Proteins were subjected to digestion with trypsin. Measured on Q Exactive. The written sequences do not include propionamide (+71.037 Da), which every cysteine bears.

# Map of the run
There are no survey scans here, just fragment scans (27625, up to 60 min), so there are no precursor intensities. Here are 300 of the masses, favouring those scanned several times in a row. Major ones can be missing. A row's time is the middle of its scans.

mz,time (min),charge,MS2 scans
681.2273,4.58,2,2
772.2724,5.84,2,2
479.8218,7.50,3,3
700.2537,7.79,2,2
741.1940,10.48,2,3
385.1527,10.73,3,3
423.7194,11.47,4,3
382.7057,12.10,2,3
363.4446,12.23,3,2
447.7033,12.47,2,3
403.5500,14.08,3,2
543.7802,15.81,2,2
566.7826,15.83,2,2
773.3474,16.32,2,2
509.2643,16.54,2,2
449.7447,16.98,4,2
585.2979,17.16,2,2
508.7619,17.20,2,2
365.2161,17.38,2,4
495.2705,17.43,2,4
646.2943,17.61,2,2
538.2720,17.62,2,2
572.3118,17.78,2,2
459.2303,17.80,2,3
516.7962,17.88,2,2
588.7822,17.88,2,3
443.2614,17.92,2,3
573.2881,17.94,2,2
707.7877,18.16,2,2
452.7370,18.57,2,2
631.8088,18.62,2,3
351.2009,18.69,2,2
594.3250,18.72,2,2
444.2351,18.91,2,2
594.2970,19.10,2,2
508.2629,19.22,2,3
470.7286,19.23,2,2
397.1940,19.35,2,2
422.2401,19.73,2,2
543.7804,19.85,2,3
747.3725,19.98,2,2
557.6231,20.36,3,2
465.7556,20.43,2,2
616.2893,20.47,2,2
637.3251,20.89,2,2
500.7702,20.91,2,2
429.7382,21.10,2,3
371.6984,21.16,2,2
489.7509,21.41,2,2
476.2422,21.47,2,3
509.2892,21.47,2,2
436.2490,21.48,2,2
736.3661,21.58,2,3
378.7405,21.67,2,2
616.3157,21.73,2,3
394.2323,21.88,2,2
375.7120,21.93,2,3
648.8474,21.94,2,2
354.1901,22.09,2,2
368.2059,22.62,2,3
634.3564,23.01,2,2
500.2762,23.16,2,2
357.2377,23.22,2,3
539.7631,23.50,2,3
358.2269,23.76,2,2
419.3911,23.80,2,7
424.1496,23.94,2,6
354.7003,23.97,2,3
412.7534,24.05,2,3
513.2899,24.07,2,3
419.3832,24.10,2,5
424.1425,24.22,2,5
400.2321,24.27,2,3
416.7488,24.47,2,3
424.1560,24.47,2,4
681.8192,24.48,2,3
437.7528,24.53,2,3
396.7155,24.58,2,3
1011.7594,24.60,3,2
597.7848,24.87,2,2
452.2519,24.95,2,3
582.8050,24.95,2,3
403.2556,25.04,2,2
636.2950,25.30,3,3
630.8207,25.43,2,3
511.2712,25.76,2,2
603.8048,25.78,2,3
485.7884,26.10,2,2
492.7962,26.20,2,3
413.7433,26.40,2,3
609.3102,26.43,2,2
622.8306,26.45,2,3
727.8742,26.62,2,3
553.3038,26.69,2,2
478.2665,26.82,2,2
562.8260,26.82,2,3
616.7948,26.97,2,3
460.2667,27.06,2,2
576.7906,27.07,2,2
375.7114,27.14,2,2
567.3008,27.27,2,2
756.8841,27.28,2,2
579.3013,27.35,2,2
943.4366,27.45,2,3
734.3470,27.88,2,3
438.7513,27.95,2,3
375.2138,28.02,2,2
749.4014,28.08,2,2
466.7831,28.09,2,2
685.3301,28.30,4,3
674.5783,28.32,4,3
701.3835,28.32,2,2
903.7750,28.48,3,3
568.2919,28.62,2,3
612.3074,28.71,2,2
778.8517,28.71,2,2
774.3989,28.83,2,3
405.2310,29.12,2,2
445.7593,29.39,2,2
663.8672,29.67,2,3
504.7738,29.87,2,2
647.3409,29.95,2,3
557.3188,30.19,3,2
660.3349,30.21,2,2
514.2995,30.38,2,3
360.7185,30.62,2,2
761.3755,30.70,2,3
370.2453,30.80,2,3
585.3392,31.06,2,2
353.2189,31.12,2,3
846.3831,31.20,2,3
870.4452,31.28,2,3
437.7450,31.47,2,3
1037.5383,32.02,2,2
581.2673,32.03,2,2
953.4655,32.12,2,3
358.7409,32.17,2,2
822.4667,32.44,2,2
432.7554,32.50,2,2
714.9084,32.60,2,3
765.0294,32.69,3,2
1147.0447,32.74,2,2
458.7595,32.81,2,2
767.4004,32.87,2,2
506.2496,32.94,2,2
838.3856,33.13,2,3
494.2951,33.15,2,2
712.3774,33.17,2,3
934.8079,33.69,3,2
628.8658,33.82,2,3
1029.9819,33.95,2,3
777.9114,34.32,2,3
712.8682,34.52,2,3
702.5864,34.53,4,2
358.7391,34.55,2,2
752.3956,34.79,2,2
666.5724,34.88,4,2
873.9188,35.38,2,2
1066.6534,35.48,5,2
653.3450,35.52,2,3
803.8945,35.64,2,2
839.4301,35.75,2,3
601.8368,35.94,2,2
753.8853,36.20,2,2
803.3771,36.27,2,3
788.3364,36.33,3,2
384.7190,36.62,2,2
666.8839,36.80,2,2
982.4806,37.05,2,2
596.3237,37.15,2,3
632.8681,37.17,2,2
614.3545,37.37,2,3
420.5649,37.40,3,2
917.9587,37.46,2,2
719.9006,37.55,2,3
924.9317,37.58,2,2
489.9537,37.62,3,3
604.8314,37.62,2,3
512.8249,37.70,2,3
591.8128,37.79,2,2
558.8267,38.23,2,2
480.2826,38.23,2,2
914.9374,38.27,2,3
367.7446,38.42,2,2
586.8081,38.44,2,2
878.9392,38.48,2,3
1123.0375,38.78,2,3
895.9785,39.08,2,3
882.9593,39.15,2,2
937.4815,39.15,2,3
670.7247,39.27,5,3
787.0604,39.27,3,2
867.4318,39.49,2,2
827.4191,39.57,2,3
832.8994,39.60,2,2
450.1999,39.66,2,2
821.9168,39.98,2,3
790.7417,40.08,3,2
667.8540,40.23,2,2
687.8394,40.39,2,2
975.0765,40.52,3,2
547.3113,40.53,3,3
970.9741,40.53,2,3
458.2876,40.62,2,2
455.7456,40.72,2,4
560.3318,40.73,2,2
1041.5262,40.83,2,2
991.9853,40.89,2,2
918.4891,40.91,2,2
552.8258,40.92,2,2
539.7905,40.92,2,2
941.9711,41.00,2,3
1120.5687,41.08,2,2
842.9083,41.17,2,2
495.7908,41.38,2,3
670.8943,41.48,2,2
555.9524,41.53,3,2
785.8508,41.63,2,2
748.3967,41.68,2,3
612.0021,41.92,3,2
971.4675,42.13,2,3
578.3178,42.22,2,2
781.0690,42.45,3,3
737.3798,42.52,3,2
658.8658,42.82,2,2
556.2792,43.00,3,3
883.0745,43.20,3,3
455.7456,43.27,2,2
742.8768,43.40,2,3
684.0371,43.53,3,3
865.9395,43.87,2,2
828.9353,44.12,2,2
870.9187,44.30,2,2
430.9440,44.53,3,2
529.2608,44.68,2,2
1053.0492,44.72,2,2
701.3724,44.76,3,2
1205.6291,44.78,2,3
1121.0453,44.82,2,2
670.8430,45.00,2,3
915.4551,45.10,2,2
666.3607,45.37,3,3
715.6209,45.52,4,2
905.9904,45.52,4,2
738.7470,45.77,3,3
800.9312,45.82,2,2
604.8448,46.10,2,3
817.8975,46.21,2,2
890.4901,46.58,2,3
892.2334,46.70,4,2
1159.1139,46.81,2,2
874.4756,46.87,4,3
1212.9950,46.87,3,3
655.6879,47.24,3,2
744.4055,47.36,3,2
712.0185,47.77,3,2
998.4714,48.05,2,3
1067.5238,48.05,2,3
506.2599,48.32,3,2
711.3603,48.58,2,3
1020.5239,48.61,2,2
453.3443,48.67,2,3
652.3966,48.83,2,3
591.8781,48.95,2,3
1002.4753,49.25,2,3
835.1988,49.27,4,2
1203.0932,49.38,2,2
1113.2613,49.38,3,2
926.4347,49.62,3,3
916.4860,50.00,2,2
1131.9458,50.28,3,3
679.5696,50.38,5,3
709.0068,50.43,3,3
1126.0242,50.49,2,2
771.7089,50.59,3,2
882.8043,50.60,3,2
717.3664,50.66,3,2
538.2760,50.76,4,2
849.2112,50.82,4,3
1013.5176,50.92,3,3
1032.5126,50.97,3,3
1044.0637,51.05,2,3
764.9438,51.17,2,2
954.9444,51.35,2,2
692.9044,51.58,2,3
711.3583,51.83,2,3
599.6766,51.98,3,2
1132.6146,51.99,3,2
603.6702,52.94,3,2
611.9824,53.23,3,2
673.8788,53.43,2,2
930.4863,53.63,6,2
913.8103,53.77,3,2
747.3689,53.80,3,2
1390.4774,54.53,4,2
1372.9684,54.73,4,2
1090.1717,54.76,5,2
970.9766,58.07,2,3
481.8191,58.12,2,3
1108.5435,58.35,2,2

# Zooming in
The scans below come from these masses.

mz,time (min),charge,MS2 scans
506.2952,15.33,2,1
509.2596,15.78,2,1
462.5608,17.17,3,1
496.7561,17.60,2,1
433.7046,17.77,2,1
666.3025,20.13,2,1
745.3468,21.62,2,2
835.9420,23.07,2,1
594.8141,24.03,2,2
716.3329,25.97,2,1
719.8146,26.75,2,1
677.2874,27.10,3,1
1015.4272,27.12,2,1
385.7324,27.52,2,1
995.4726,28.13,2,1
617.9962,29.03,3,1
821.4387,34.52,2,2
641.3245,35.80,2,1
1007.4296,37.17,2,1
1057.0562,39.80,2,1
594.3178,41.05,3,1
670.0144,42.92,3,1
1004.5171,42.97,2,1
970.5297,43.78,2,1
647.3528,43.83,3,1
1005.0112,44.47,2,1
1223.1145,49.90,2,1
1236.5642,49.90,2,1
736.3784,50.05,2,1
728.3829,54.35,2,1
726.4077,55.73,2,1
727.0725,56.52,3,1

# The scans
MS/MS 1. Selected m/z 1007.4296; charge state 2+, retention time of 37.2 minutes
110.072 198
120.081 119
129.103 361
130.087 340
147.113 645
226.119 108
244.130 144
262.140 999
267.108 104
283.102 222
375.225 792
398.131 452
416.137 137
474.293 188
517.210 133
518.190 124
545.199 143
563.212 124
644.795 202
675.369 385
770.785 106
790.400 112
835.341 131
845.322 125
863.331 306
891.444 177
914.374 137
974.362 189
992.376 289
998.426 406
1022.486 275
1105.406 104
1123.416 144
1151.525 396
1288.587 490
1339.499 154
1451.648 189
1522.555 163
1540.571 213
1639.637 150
What each peak is: y1+ +K = 147.113, y2+ +D = 262.140, y3+ +L = 375.225, y4+ +V = 474.293, y6+ +SN = 675.369, y7+ +D = 790.400, y8+ +T = 891.444, y9+ +M = 1022.486, y10+ +E = 1151.525, y11+ +H = 1288.587, y11++ = 644.795, y12+ +Y = 1451.648, b5+ = 563.212, b7+ +YH = 863.331, b8+ +E = 992.376, b9+ +M = 1123.416, b11+ +TD = 1339.499, b13+ +SN = 1540.571, b13++ = 770.785, b14+ +V = 1639.637, y1-H2O+ = 129.103, y1-NH3+ = 130.087, y2-H2O+ = 244.130, b3-H2O+ = 283.102, b4-H2O+ = 398.131, b5-H2O+ = 545.199, b7-H2O+ = 845.322, b8-H2O+ = 974.362, b9-H2O+ = 1105.406, b13-H2O+ = 1522.555, a7+ = 835.341, p-H2O++ = 998.426, internal HE = 267.108, imm(H) = 110.072, imm(F) = 120.081
Call: EGNDFYHEMTDSNVLDK (high)

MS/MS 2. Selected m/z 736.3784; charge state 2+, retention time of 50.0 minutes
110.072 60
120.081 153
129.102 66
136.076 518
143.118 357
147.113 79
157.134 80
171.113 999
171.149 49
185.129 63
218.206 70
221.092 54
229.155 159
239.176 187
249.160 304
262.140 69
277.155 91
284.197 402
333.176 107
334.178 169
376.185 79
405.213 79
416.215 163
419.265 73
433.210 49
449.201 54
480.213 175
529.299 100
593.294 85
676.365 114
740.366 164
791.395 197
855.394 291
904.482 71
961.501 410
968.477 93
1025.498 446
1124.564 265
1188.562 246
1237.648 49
What each peak is: y1+ +K = 147.113, y2+ +D = 262.140, y3+ +A = 333.176, y4+ +M(+15.99) = 480.213, y5+ +L = 593.294, y6+ +F = 740.366, y7+ +D = 855.394, y8+ +I = 968.477, y9+ +G = 1025.498, y10+ +Y = 1188.562, b2+ +VA = 171.113, b3+ +L = 284.197, y1-H2O+ = 129.102, y4-CH4SO+ = 416.215, y5-CH4SO+ = 529.299, y6-CH4SO+ = 676.365, y7-CH4SO+ = 791.395, y8-CH4SO+ = 904.482, y9-CH4SO+ = 961.501, y10-CH4SO+ = 1124.564, y11-CH4SO+ = 1237.648, a2+ = 143.118, internal AL-CO = 157.134, internal AL = 185.129, internal YG = 221.092, internal LY-CO = 249.160, internal LY = 277.155, internal LYG = 334.178, internal IDF = 376.185, internal ALYG = 405.213, internal GIDF = 433.210, internal YGID = 449.201, imm(F) = 120.081, imm(Y) = 136.076
Call: VALYGIDFLM(+15.99)ADK (high)

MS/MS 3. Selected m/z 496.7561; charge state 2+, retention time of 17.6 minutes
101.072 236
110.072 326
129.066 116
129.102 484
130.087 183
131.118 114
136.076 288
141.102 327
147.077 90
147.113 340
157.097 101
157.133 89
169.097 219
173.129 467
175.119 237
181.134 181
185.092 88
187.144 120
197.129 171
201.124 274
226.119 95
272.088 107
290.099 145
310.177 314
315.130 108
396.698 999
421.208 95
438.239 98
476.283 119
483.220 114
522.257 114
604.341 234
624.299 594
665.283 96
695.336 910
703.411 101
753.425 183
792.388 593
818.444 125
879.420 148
What each peak is: y1+ +K = 147.113, y2+ +Y = 310.177, y3+ +Q = 438.239, y5+ +GE = 624.299, y6+ +A = 695.336, y7+ +P = 792.388, y7++ = 396.698, y8+ +S = 879.420, b2+ +IS = 201.124, y1-H2O+ = 129.102, y1-NH3+ = 130.087, y3-NH3+ = 421.208, a2+ = 173.129, internal AG = 129.066, internal PA-CO = 141.102, internal SP-CO = 157.097, internal PA = 169.097, internal SP = 185.092, internal PAG = 226.119, internal GEQ = 315.130, internal PAGEQ = 483.220, imm(Q) = 101.072, imm(Y) = 136.076
Call: ISPAGEQYK (high)

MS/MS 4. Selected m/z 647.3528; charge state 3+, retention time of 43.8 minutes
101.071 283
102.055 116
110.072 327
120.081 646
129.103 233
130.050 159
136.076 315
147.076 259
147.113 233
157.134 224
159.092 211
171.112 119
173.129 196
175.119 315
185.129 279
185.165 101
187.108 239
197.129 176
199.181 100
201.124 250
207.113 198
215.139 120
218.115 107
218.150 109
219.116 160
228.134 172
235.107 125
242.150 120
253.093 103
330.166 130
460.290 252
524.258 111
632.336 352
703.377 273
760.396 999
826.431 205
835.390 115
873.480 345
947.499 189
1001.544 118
What each peak is: y1+ +R = 175.119, y4+ +TLA = 460.290, y6+ +GD = 632.336, y7+ +A = 703.377, y8+ +G = 760.396, y9+ +I = 873.480, y10+ +Q = 1001.544, b2+ +AI = 185.129, b8+ = 826.431, a2+ = 157.134, internal IGA = 242.150, internal DTL = 330.166, imm(Q) = 101.071, imm(E) = 102.055
Call: AIVQLEDGIQIGAGDTLAR (high)

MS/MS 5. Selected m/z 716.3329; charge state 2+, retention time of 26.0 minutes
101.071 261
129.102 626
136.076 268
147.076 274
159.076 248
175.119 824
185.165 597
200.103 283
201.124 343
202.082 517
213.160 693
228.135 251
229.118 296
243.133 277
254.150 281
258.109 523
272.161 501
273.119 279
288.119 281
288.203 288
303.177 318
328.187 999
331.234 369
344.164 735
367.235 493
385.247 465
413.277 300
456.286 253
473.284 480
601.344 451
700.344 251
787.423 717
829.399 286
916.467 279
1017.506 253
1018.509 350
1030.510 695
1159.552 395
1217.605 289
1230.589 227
What each peak is: y1+ +R = 175.119, y2+ +Q = 303.177, y4+ +AV = 473.284, y5+ +Q = 601.344, y6+ +W = 787.423, y7+ +E = 916.467, y8+ +N = 1030.510, y9+ +E = 1159.552, y10+ +A = 1230.589, b2+ +NS = 202.082, b3+ +A = 273.119, internal SAE = 288.119, imm(Q) = 101.071
Call: NSAENEWQAVQR (high)

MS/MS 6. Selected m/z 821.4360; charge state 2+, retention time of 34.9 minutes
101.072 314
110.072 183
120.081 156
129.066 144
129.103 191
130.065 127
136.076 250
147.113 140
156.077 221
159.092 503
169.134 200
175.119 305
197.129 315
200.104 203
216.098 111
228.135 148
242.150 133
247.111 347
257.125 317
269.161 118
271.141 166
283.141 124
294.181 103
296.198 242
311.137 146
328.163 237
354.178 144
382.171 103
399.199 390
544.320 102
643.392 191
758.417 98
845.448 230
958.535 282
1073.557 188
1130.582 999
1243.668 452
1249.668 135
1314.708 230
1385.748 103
What each peak is: y1+ +R = 175.119, y4+ +QQI = 544.320, y5+ +V = 643.392, y6+ +D = 758.417, y7+ +S = 845.448, y8+ +L = 958.535, y9+ +D = 1073.557, y10+ +G = 1130.582, y11+ +I = 1243.668, y12+ +A = 1314.708, y13+ +A = 1385.748, b2+ +GA = 129.066, b3+ +Q = 257.125, b4+ +A = 328.163, b5+ +A = 399.199, b4-NH3+ = 311.137, b5-NH3+ = 382.171, a2+ = 101.072, internal AQ = 200.104, internal VQ = 228.135, internal QI = 242.150, internal AQA = 271.141
Call: GAQAAIGDLSDVQQIR (high)

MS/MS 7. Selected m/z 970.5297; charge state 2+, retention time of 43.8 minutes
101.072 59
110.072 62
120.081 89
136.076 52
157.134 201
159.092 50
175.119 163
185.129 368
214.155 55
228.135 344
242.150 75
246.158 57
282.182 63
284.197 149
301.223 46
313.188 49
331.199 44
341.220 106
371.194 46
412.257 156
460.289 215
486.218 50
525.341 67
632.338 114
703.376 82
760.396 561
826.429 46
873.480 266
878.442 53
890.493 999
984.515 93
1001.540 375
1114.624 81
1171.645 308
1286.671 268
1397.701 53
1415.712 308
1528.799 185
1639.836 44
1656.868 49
The same neutral mass as scan 4, in a different charge state and at about the same time. The peaks in common include that scan's b8+, y1+, y4+, y6+, y7+, y8+, y9+ and y10+.
What each peak is: y1+ +R = 175.119, y2+ +A = 246.158, y4+ +TL = 460.289, y6+ +GD = 632.338, y7+ +A = 703.376, y8+ +G = 760.396, y9+ +I = 873.480, y10+ +Q = 1001.540, y11+ +I = 1114.624, y12+ +G = 1171.645, y13+ +D = 1286.671, y14+ +E = 1415.712, y15+ +L = 1528.799, y16+ +Q = 1656.868, b2+ +AI = 185.129, b3+ +V = 284.197, b4+ +Q = 412.257, b5+ +L = 525.341, b8+ +EDG = 826.429, y10-NH3+ = 984.515, y14-H2O+ = 1397.701, y16-NH3+ = 1639.836, a2+ = 157.134, internal QL-CO = 214.155, internal VQ = 228.135, internal QL = 242.150, internal IVQ = 341.220, internal QLE = 371.194, internal QLED = 486.218, imm(Q) = 101.072
Call: AIVQLEDGIQIGAGDTLAR (high)

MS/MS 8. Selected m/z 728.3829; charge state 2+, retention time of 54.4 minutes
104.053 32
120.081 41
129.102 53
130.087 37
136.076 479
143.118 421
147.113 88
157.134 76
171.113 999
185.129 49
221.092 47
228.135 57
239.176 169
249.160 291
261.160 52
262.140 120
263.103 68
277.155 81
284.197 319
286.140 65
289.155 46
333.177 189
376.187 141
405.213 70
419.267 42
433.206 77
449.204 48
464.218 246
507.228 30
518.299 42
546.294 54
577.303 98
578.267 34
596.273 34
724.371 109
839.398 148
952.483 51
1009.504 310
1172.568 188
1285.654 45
Compared with scan 2, the neutral mass is about 15.99 Da lighter. Recurring here: that scan's b2+, b3+, y1+, y2+ and y3+. Moved by the same mass: scan 2's y4+ to 464.218, y5+ to 577.303, y6+ to 724.371, y7+ to 839.398, y8+ to 952.483.
What each peak is: y1+ +K = 147.113, y2+ +D = 262.140, y3+ +A = 333.177, y4+ +M = 464.218, y5+ +L = 577.303, y6+ +F = 724.371, y7+ +D = 839.398, y8+ +I = 952.483, y9+ +G = 1009.504, y10+ +Y = 1172.568, y11+ +L = 1285.654, b2+ +VA = 171.113, b3+ +L = 284.197, y1-H2O+ = 129.102, y1-NH3+ = 130.087, a2+ = 143.118, internal AL-CO = 157.134, internal AL = 185.129, internal YG = 221.092, internal LY-CO = 249.160, internal FL = 261.160, internal DF = 263.103, internal LY = 277.155, internal GID = 286.140, internal IDF = 376.187, internal ALYG = 405.213, internal GIDF = 433.206, internal YGID = 449.204, internal DFLM = 507.228, imm(M) = 104.053, imm(F) = 120.081, imm(Y) = 136.076
Call: VALYGIDFLMADK (high)

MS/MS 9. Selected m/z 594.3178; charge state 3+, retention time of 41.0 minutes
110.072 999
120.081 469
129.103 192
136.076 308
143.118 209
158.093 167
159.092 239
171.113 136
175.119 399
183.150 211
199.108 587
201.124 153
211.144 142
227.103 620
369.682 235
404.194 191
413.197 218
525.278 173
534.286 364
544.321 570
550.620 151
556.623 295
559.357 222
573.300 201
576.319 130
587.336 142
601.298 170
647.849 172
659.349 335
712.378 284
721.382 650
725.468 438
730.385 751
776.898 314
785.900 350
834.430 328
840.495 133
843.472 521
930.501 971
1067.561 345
What each peak is: y1+ +R = 175.119, y4+ +LQQ = 544.321, y5+ +D = 659.349, y6+ +A = 730.385, y7+ +L = 843.472, y8+ +S = 930.501, y9+ +H = 1067.561, y9++ = 534.286, y12++ +GGL = 647.849, y13++ +F = 721.382, y14++ +E = 785.900, y15++ +P = 834.430, y15+++ = 556.623, b2+ +IP = 211.144, b6+ = 601.298, y1-NH3+ = 158.093, y6-H2O+ = 712.378, y9-H2O++ = 525.278, y14-H2O++ = 776.898, a2+ = 183.150, a6+ = 573.300, internal GL-CO = 143.118, internal GL = 171.113, internal PE-CO = 199.108, internal SL = 201.124, internal PE = 227.103, imm(H) = 110.072, imm(F) = 120.081
Call: IPEFGGLHSLADLQQR (high)

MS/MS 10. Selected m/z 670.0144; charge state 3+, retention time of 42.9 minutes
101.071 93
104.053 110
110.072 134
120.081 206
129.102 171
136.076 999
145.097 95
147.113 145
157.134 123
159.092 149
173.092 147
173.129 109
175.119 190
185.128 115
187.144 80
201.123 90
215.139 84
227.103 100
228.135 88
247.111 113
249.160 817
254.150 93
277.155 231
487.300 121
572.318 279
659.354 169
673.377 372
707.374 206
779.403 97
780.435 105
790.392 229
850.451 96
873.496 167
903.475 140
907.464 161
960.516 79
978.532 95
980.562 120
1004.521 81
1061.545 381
What each peak is: y1+ +K = 147.113, y6+ = 707.374, y9+ +GTI = 978.532, b2+ +TA = 173.092, y1-H2O+ = 129.102, y9-H2O+ = 960.516, a2+ = 145.097, imm(Q) = 101.071, imm(M) = 104.053
Call: TALNVNGSMAAGTITSQLMK (low)
Probably co-isolated: ITVHAGEAAGPESIWQAIR, 3+, precursor 669.36. Ions: y1+ = 175.119, b2+ = 215.139, y4+ = 487.300, y5+ = 673.377, b8+ = 779.403, y7+ = 873.496, b10+ = 907.464, b11+ = 1004.521

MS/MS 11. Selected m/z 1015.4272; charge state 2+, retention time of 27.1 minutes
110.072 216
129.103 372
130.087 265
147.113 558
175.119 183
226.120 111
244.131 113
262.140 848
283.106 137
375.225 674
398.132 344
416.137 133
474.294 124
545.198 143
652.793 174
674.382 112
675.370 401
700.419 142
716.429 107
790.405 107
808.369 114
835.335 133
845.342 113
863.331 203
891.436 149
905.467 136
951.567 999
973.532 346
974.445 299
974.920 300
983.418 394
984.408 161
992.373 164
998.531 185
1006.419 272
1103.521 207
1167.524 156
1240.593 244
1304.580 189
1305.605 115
Compared with scan 1, this peptide measures about 16.00 Da heavier. Recurring here: that scan's b8+, y1+, y2+, y3+, y4+, y6+, y7+ and y8+. Moved by the same mass, divided by the ion's charge: scan 1's y10+ to 1167.524, y11+ to 1304.580, y11++ to 652.793.
What each peak is: y1+ +K = 147.113, y2+ +D = 262.140, y3+ +L = 375.225, y4+ +V = 474.294, y6+ +SN = 675.370, y7+ +D = 790.405, y8+ +T = 891.436, y10+ +EM(+15.99) = 1167.524, y11+ +H = 1304.580, y11++ = 652.793, b4+ = 416.137, b7+ +FYH = 863.331, b8+ +E = 992.373, y1-H2O+ = 129.103, y1-NH3+ = 130.087, y2-H2O+ = 244.131, y10-CH4SO+ = 1103.521, b3-H2O+ = 283.106, b4-H2O+ = 398.132, b5-H2O+ = 545.198, a7+ = 835.335, p-H2O++ = 1006.419, imm(H) = 110.072
Call: EGNDFYHEM(+15.99)TDSNVLDK (high)

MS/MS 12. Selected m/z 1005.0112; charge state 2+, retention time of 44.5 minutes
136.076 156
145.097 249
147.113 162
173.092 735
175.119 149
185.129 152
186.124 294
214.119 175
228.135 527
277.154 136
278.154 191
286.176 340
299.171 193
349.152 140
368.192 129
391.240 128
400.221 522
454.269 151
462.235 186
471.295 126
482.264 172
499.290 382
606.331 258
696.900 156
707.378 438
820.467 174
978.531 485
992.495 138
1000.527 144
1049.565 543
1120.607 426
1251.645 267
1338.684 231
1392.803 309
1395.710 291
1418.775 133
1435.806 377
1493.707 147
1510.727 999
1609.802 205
What each peak is: y1+ +K = 147.113, y2+ +M = 278.154, y3+ +L = 391.240, y5+ +SQ = 606.331, y6+ +T = 707.378, y7+ +I = 820.467, y9+ +GT = 978.531, y10+ +A = 1049.565, y11+ +A = 1120.607, y12+ +M = 1251.645, y13+ +S = 1338.684, y14+ +G = 1395.710, y15+ +N(+0.98) = 1510.727, y16+ +V = 1609.802, b2+ +TA = 173.092, b3+ +L = 286.176, b4+ +N = 400.221, b5+ +V = 499.290, y15-NH3+ = 1493.707, b5-NH3+ = 482.264, a2+ = 145.097, a5+ = 471.295, internal AL = 185.129, internal NV-CO = 186.124, internal NV = 214.119, internal LN = 228.135, internal ALN = 299.171
Call: TALNVN(+0.98)GSMAAGTITSQLMK (fairly high)

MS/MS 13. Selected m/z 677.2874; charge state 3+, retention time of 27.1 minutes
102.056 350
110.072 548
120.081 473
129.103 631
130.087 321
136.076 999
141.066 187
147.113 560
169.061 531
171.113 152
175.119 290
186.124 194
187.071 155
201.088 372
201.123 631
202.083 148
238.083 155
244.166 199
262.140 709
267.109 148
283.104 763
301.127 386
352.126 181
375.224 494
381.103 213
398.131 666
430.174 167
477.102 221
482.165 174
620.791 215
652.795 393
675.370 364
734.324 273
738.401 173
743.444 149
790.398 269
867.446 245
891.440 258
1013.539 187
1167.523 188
The same neutral mass as scan 11, at another charge and at about the same time. Recurring here: that scan's y1+, y2+, y3+, y6+, y7+, y8+, y10+ and y11++.
What each peak is: y1+ +K = 147.113, y2+ +D = 262.140, y3+ +L = 375.224, y6+ +SNV = 675.370, y7+ +D = 790.398, y8+ +T = 891.440, y10+ +EM(+15.99) = 1167.523, y11++ +H = 652.795, y12++ +Y = 734.324, b2+ +EG = 187.071, y1-H2O+ = 129.103, y1-NH3+ = 130.087, y11-CH4SO++ = 620.791, b2-H2O+ = 169.061, b3-H2O+ = 283.104, b4-H2O+ = 398.131, a1+ = 102.056, internal SN = 202.083, internal HE = 267.109, internal YH = 301.127, internal YHE = 430.174, imm(H) = 110.072, imm(F) = 120.081, imm(Y) = 136.076
Call: EGNDFYHEM(+15.99)TDSNVLDK (high)

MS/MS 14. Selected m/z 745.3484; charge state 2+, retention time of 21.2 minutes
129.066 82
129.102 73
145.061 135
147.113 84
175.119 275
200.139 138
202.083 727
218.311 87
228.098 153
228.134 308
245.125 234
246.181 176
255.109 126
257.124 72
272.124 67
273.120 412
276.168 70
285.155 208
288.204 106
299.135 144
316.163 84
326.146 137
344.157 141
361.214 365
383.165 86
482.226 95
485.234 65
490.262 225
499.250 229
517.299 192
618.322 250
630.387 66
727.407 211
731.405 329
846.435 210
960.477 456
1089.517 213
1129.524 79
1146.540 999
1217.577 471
What each peak is: y1+ +R = 175.119, y4+ +ESV = 490.262, y5+ +Q = 618.322, y6+ +L = 731.405, y7+ +D = 846.435, y8+ +N = 960.477, y9+ +E = 1089.517, y10+ +G = 1146.540, y11+ +A = 1217.577, b2+ +SG = 145.061, b3+ +G = 202.083, b4+ +A = 273.120, b5+ +A = 344.157, b4-H2O+ = 255.109, b5-H2O+ = 326.146, b6-H2O+ = 383.165, a4+ = 245.125, a5+ = 316.163, internal GA = 129.066, internal GGAA = 257.124
Call: SGGAAGENDLQESVR (high)

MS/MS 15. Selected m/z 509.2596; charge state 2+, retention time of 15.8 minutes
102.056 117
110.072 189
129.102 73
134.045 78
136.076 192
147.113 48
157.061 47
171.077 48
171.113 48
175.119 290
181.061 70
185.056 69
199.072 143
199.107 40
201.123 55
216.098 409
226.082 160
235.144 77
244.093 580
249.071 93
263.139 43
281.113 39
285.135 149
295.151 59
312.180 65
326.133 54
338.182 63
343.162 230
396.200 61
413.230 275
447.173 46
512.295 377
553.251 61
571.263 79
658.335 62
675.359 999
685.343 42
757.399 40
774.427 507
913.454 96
What each peak is: y1+ +R = 175.119, y2+ +H = 312.180, y3+ +T = 413.230, y4+ +V = 512.295, y5+ +Y = 675.359, y5++ = 338.182, y6+ +V = 774.427, b2+ +NE = 244.093, b3+ +V = 343.162, y2-NH3+ = 295.151, y3-NH3+ = 396.200, y5-NH3+ = 658.335, y6-NH3+ = 757.399, b2-H2O+ = 226.082, b3-NH3+ = 326.133, a2+ = 216.098, internal VT = 201.123, internal VY-CO = 235.144, internal VY = 263.139, imm(E) = 102.056, imm(H) = 110.072, imm(Y) = 136.076
Call: NEVYVTHR (high)

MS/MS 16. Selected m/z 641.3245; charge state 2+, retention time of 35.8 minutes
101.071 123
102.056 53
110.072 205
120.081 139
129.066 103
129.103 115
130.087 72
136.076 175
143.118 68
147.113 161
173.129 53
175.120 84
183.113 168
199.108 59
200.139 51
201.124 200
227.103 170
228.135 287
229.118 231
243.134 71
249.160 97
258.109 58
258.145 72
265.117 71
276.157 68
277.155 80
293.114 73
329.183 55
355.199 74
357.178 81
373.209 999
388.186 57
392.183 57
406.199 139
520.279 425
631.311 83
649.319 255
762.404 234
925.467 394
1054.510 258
What each peak is: y1+ +K = 147.113, y2+ +E = 276.157, y3+ +P = 373.209, y4+ +F = 520.279, y5+ +E = 649.319, y6+ +I = 762.404, y7+ +Y = 925.467, y8+ +E = 1054.510, b2+ +GA = 129.066, b3+ +V = 228.135, b4+ +E = 357.178, y1-H2O+ = 129.103, y1-NH3+ = 130.087, y2-H2O+ = 258.145, y3-H2O+ = 355.199, y5-H2O+ = 631.311, a2+ = 101.071, a3+ = 200.139, a4+ = 329.183, internal PE-CO = 199.108, internal VE-CO = 201.124, internal PE = 227.103, internal VE = 229.118, internal IE = 243.134, internal YI-CO = 249.160, internal EY-CO = 265.117, internal YI = 277.155, internal EY = 293.114, internal EYI-H2O = 388.186, internal VEY = 392.183, internal EYI = 406.199, imm(E) = 102.056, imm(F) = 120.081, imm(Y) = 136.076
Call: GAVEYIEFPEK (high)

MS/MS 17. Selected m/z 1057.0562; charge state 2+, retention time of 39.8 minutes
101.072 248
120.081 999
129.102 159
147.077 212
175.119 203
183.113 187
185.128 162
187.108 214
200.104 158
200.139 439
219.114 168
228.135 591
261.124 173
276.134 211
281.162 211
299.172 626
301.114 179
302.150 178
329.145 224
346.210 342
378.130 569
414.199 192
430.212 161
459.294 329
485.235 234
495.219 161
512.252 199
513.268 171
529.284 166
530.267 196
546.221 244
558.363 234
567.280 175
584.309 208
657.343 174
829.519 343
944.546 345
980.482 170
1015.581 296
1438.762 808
What each peak is: y9+ = 944.546, y10+ +A = 1015.581, y13+ +PYY = 1438.762, b2+ +QV = 228.135, b3+ +A = 299.172, y1-H2O+ = 129.102, b3-H2O+ = 281.162, b5-H2O+ = 529.284, b5-NH3+ = 530.267, b6-H2O+ = 657.343, a1+ = 101.072, a2+ = 200.139, internal AI = 185.128, internal AF = 219.114, internal PY = 261.124, imm(F) = 120.081
Call: QVAFTQPYYANSAIVIAEK (fairly high)

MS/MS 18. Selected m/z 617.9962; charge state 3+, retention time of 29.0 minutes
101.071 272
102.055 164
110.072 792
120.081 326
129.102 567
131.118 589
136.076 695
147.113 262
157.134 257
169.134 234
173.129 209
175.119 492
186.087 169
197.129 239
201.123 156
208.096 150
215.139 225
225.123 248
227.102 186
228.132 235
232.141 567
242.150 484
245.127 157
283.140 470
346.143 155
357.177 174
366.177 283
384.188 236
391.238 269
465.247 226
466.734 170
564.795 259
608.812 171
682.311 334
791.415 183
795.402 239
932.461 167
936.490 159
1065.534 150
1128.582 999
What each peak is: y1+ +R = 175.119, y2+ +G = 232.141, y6+ = 682.311, y7+ +I = 795.402, y8+ +H = 932.461, y8++ = 466.734, y10+ +PV = 1128.582, y10++ = 564.795, b2+ +LQ = 242.150, b2-NH3+ = 225.123, internal VP-CO = 169.134, internal TV-CO = 173.129, internal GQ = 186.087, internal VP = 197.129, internal TV = 201.123, internal IT = 215.139, internal QPG = 283.140, internal PGQT = 384.188, imm(Q) = 101.071, imm(H) = 110.072, imm(Y) = 136.076
Call: LQPGQTVPVHITYADGR (fairly high)

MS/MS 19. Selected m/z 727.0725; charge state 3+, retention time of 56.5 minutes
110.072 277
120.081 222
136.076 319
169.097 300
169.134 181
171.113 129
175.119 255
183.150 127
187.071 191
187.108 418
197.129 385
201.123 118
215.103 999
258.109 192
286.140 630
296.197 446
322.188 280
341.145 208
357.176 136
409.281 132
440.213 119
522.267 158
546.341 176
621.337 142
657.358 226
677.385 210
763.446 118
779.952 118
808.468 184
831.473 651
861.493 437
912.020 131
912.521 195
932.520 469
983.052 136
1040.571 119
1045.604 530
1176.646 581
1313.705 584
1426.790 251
What each peak is: y1+ +R = 175.119, y2+ +F = 322.188, y4+ +AE = 522.267, y5+ +V = 621.337, y7+ +PL = 831.473, y8+ +T = 932.520, y9+ +L = 1045.604, y10+ +M = 1176.646, y11+ +H = 1313.705, y11++ = 657.358, y12+ +L = 1426.790, y15++ +PVV = 861.493, y16++ +T = 912.020, y18++ +AA = 983.052, y19++ +D = 1040.571, b2+ +VD = 215.103, b3+ +A = 286.140, b4+ +A = 357.176, b5-H2O+ = 440.213, a2+ = 187.108, internal PV-CO = 169.134, internal VA = 171.113, internal DA = 187.071, internal PV = 197.129, internal DAA = 258.109, internal PVV = 296.197, internal PVVL = 409.281, internal PVVLH = 546.341, internal PVVLHM = 677.385, imm(H) = 110.072, imm(F) = 120.081, y16++ iso1 = 912.521
Call: VDAATPVVLHMLTPLVAEFR (high)

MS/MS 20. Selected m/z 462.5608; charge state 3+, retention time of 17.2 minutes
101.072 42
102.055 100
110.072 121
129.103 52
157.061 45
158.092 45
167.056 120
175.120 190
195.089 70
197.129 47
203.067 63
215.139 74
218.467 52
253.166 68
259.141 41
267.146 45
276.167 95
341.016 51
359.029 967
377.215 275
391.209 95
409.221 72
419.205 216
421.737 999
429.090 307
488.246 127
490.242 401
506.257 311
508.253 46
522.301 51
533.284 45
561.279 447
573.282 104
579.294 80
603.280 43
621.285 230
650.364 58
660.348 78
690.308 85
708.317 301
What each peak is: y1+ +R = 175.120, y2+ +T = 276.167, y3+ +T = 377.215, y4+ +E = 506.257, y5+ +D = 621.285, y6+ +S = 708.317, b5+ = 508.253, b6+ +A = 579.294, y1-NH3+ = 158.092, y2-NH3+ = 259.141, y4-H2O+ = 488.246, y5-H2O+ = 603.280, y6-H2O+ = 690.308, b4-H2O+ = 419.205, b5-H2O+ = 490.242, b6-H2O+ = 561.279, b7-H2O+ = 660.348, a1+ = 102.055, a2+ = 215.139, internal GH = 195.089, internal SD = 203.067, imm(H) = 110.072
Call: ELGHAAVSDETTR (high)

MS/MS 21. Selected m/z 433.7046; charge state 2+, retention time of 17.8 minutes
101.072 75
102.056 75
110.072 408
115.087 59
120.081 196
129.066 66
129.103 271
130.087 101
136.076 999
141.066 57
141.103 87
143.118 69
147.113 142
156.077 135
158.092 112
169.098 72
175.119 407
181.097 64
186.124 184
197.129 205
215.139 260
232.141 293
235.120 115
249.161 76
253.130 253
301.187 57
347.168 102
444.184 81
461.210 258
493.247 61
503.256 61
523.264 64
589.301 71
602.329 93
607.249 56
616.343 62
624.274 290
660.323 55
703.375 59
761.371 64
What each peak is: y1+ +R = 175.119, y2+ +G = 232.141, y3+ +D = 347.168, y4+ +N = 461.210, y5+ +Y = 624.274, y1-NH3+ = 158.092, y4-NH3+ = 444.184, y5-NH3+ = 607.249, a1+ = 102.056, a2+ = 215.139, imm(Y) = 136.076
Call: ELYNDGR (high)

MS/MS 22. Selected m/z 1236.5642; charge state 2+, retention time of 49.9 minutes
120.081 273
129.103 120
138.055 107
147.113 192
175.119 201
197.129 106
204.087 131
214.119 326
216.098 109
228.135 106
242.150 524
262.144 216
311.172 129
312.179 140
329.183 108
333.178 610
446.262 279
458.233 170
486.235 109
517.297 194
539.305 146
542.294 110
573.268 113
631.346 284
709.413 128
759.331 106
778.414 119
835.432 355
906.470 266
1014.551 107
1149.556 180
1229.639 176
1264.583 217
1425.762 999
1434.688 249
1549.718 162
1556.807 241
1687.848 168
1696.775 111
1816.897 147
What each peak is: y1+ +K = 147.113, y2+ +D = 262.144, y3+ +A = 333.178, y4+ +I = 446.262, y5+ +A = 517.297, y6+ +N = 631.346, y7+ +F = 778.414, y8+ +G = 835.432, y9+ +A = 906.470, y11+ +NE = 1149.556, y12+ +D = 1264.583, y14+ +GL = 1434.688, y15+ +D = 1549.718, y16+ +F = 1696.775, b3+ +GAL = 242.150, y1-H2O+ = 129.103, b5-NH3+ = 486.235, b6-NH3+ = 573.268, b8-NH3+ = 759.331, imm(F) = 120.081
Call: GALFNSGEFDGLDNEAGFNAIADK (fairly high)

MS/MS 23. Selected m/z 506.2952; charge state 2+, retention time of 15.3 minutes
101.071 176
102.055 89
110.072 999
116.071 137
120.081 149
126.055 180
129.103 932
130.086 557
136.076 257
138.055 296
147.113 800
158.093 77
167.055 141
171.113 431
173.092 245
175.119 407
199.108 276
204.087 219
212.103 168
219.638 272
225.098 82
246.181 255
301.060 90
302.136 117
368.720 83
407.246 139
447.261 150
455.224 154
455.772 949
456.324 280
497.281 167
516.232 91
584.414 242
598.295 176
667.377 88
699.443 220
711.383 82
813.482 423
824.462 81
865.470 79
What each peak is: y1+ +K = 147.113, y2+ +V = 246.181, y4+ +PL = 456.324, y5+ +K = 584.414, y6+ +D = 699.443, y7+ +N = 813.482, y7++ = 407.246, y8++ +P = 455.772, b2+ +TP = 199.108, b8+ = 865.470, y1-H2O+ = 129.103, y1-NH3+ = 130.086, y8-NH3++ = 447.261, a2+ = 171.113, internal PN = 212.103, internal PNDK = 455.224
Call: TPNDKPLVK (high)

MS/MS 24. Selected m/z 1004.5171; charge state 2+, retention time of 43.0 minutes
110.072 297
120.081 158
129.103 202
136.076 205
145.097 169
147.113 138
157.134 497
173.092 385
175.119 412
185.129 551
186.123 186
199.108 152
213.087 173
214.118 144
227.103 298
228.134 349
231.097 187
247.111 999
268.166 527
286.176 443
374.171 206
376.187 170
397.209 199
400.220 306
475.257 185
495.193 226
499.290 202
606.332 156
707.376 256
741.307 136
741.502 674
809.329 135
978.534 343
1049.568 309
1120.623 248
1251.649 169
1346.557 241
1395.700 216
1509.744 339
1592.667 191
Against scan 12, the neutral mass is about 0.99 Da lighter. Recurring here: that scan's b5+, y1+, y5+, y6+, y9+, y10+, y12+ and y14+. Shifted by that mass: scan 12's y15+ to 1509.744.
What each peak is: y1+ +K = 147.113, y5+ = 606.332, y6+ +T = 707.376, y9+ +GTI = 978.534, y10+ +A = 1049.568, y12+ +MA = 1251.649, y14+ +GS = 1395.700, y15+ +N = 1509.744, b2+ +TA = 173.092, b3+ +L = 286.176, b4+ +N = 400.220, b5+ +V = 499.290, y1-H2O+ = 129.103, b3-H2O+ = 268.166, a2+ = 145.097
Call: TALNVNGSMAAGTITSQLMK (high)

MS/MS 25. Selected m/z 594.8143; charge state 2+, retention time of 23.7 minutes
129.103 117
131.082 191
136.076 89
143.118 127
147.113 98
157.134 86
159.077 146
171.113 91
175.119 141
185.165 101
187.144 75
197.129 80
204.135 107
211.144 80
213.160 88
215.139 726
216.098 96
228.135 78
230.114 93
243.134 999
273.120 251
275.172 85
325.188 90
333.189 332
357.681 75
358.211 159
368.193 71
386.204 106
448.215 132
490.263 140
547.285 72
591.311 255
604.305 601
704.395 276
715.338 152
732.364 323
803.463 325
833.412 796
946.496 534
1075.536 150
What each peak is: y1+ +R = 175.119, y3+ +SA = 333.189, y4+ +D = 448.215, y5+ +V = 547.285, y6+ +G = 604.305, y7+ +Q = 732.364, y8+ +T = 833.412, y9+ +I = 946.496, y10+ +E = 1075.536, b2+ +IE = 243.134, y7-NH3+ = 715.338, y7-H2O++ = 357.681, a2+ = 215.139, internal SA-CO = 131.082, internal SA = 159.077, internal TQ = 230.114, internal TQGV = 386.204
Call: IEITQGVDSAR (high)

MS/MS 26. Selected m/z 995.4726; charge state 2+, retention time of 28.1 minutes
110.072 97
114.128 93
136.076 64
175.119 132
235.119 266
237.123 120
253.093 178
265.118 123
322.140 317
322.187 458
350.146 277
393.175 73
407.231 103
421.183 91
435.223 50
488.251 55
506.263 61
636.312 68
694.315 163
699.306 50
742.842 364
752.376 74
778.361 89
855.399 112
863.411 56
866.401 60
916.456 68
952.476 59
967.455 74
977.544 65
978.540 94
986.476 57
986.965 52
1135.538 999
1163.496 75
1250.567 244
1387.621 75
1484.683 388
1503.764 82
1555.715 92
What each peak is: y1+ +R = 175.119, y2+ +F = 322.187, y5+ +AQD = 636.312, y7+ +TE = 866.401, y8+ +T = 967.455, y10+ +PA = 1135.538, y11+ +D = 1250.567, y12+ +H = 1387.621, y12++ = 694.315, y13+ +P = 1484.683, y13++ = 742.842, y14+ +A = 1555.715, y14++ = 778.361, y16++ +GI = 863.411, b2+ +TY = 265.118, b3+ +G = 322.140, b4+ +I = 435.223, b5+ +A = 506.263, b8+ +PHD = 855.399, b5-H2O+ = 488.251, a2+ = 237.123, a4+ = 407.231, p-NH3++ = 986.965, internal PH = 235.119, internal HD = 253.093, internal PHD = 350.146, internal APHD = 421.183, imm(H) = 110.072, imm(Y) = 136.076
Call: TYGIAPHDPATTEAQDFR (high)

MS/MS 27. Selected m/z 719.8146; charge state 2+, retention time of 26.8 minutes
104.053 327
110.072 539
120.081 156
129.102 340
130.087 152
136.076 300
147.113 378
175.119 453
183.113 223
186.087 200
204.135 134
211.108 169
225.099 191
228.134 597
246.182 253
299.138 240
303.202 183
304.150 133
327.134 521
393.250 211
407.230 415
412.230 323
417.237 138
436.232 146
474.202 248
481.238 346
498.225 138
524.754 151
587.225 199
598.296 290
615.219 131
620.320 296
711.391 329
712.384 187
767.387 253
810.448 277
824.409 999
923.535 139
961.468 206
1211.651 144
What each peak is: none
Call: unassigned

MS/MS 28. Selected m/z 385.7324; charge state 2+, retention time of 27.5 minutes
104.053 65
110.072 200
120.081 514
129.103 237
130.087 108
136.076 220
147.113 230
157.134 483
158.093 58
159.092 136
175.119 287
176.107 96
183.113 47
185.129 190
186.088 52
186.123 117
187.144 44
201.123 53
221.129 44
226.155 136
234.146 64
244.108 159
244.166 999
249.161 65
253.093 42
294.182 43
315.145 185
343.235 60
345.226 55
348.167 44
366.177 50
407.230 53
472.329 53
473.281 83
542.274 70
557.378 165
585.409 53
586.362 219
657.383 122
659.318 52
What each peak is: y1+ +K = 147.113, y2+ +P = 244.166, y3+ +V = 343.235, b2+ +LA = 185.129, y1-H2O+ = 129.103, y1-NH3+ = 130.087, y2-H2O+ = 226.155, a2+ = 157.134, internal AGW = 315.145, imm(W) = 159.092
Call: LAGWVPK (fairly high)

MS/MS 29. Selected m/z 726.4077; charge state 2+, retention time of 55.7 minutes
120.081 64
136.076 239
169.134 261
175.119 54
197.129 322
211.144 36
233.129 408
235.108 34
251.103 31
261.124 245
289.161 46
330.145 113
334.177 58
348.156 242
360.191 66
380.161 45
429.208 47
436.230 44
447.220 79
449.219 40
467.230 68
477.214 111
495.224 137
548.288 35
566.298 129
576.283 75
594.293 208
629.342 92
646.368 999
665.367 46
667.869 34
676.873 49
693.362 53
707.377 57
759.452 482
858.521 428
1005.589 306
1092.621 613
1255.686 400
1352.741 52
What each peak is: y1+ +R = 175.119, y3+ +GG = 289.161, y4+ +F = 436.230, y6+ +PL = 646.368, y7+ +I = 759.452, y8+ +V = 858.521, y9+ +F = 1005.589, y10+ +S = 1092.621, y11+ +Y = 1255.686, y12+ +P = 1352.741, y12++ = 676.873, b2+ +VP = 197.129, b3+ +Y = 360.191, b4+ +S = 447.220, b5+ +F = 594.293, b6+ +V = 693.362, y6-NH3+ = 629.342, y12-H2O++ = 667.869, b5-H2O+ = 576.283, a2+ = 169.134, a5+ = 566.298, a6+ = 665.367, internal IP = 211.144, internal PY-CO = 233.129, internal SF = 235.108, internal YS = 251.103, internal PY = 261.124, internal PYS-H2O = 330.145, internal SFV = 334.177, internal PYS = 348.156, internal PYSF = 495.224, internal PYSFVI = 707.377, imm(F) = 120.081, imm(Y) = 136.076
Call: VPYSFVIPLFGGR (high)

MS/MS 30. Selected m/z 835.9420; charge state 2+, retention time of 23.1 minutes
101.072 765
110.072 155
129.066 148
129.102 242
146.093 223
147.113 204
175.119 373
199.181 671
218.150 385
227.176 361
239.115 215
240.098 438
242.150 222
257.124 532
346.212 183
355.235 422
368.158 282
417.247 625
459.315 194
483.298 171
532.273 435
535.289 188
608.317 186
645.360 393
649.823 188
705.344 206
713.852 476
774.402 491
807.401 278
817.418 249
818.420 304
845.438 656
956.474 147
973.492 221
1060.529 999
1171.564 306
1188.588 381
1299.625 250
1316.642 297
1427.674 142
What each peak is: y1+ +K = 147.113, y2+ +A = 218.150, y3+ +Q = 346.212, y4+ +A = 417.247, y5+ +D = 532.273, y6+ +L = 645.360, y7+ +E = 774.402, y8+ +A = 845.438, y9+ +Q = 973.492, y10+ +S = 1060.529, y11+ +Q = 1188.588, y12+ +Q = 1316.642, b2+ +LL = 227.176, b3+ +Q = 355.235, b4+ +Q = 483.298, y1-H2O+ = 129.102, y9-NH3+ = 956.474, y11-NH3+ = 1171.564, y12-NH3+ = 1299.625, y12-H2O++ = 649.823, y13-NH3+ = 1427.674, y13-H2O++ = 713.852, a2+ = 199.181, internal LQ = 242.150, internal QQ = 257.124, imm(Q) = 101.072
Call: LLQQQSQAELDAQAK (high)

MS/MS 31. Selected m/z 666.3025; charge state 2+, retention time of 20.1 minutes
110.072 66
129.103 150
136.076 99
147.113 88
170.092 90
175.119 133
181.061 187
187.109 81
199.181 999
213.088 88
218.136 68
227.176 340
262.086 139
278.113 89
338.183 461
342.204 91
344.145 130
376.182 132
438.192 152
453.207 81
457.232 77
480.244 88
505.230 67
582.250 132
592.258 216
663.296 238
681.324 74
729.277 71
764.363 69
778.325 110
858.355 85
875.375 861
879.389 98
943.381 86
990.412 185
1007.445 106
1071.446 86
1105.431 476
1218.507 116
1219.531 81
What each peak is: none
Call: no reliable match
A peptide near this m/z would explain some peaks: NM(+15.99)QDM(+15.99)VEDYR, 2+, precursor 666.76. Ions: y1+ = 175.119, b2+ = 262.086, y2+ = 338.183, y3+ = 453.207, y4+ = 582.250, y5+ = 681.324, y7+ = 943.381, y8+ = 1071.446

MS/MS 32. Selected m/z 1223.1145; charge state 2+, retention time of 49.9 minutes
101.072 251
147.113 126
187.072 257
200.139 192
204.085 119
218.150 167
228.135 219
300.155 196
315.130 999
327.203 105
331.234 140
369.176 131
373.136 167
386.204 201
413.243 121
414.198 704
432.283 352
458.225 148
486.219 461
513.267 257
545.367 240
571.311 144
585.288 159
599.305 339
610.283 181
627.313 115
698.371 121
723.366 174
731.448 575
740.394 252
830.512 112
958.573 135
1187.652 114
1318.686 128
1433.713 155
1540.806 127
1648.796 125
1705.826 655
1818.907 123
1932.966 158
What each peak is: y1+ +K = 147.113, y2+ +A = 218.150, y3+ +L = 331.234, y4+ +T = 432.283, y5+ +L = 545.367, y6+ +W = 731.448, y7+ +V = 830.512, y8+ +Q = 958.573, y10+ +ND = 1187.652, y11+ +M = 1318.686, y12+ +D = 1433.713, y14+ +SQ = 1648.796, y15+ +G = 1705.826, y16+ +I = 1818.907, y17+ +N = 1932.966, b2+ +GE = 187.072, b3+ +Q = 315.130, b4+ +V = 414.198, b5+ +V = 513.267, b6+ +N = 627.313, b7+ +I = 740.394, y2-H2O+ = 200.139, b6-NH3+ = 610.283, b7-NH3+ = 723.366, a4+ = 386.204, internal QV = 228.135, internal QVV = 327.203, imm(Q) = 101.072
Call: GEQVVNIGSQDMNDQVWLTLAK (high)

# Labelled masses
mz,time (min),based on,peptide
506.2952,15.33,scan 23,TPNDKPLVK
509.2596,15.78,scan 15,NEVYVTHR
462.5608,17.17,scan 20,ELGHAAVSDETTR
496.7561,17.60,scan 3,ISPAGEQYK
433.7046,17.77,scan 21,ELYNDGR
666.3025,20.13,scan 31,unassigned
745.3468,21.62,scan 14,SGGAAGENDLQESVR
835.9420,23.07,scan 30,LLQQQSQAELDAQAK
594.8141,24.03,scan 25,IEITQGVDSAR
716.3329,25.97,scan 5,NSAENEWQAVQR
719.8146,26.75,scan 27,unassigned
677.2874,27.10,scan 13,EGNDFYHEM(+15.99)TDSNVLDK
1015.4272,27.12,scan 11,EGNDFYHEM(+15.99)TDSNVLDK
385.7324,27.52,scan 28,LAGWVPK
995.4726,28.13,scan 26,TYGIAPHDPATTEAQDFR
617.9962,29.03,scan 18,LQPGQTVPVHITYADGR
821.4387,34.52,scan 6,GAQAAIGDLSDVQQIR
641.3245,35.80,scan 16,GAVEYIEFPEK
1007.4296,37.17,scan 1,EGNDFYHEMTDSNVLDK
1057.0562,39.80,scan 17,QVAFTQPYYANSAIVIAEK
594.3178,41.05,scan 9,IPEFGGLHSLADLQQR
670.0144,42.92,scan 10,TALNVNGSMAAGTITSQLMK (uncertain)
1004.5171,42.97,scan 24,TALNVNGSMAAGTITSQLMK
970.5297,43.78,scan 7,AIVQLEDGIQIGAGDTLAR
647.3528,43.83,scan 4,AIVQLEDGIQIGAGDTLAR
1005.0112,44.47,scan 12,TALNVN(+0.98)GSMAAGTITSQLMK
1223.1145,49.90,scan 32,GEQVVNIGSQDMNDQVWLTLAK
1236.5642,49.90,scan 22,GALFNSGEFDGLDNEAGFNAIADK
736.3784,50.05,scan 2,VALYGIDFLM(+15.99)ADK
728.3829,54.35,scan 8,VALYGIDFLMADK
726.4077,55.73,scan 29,VPYSFVIPLFGGR
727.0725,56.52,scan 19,VDAATPVVLHMLTPLVAEFR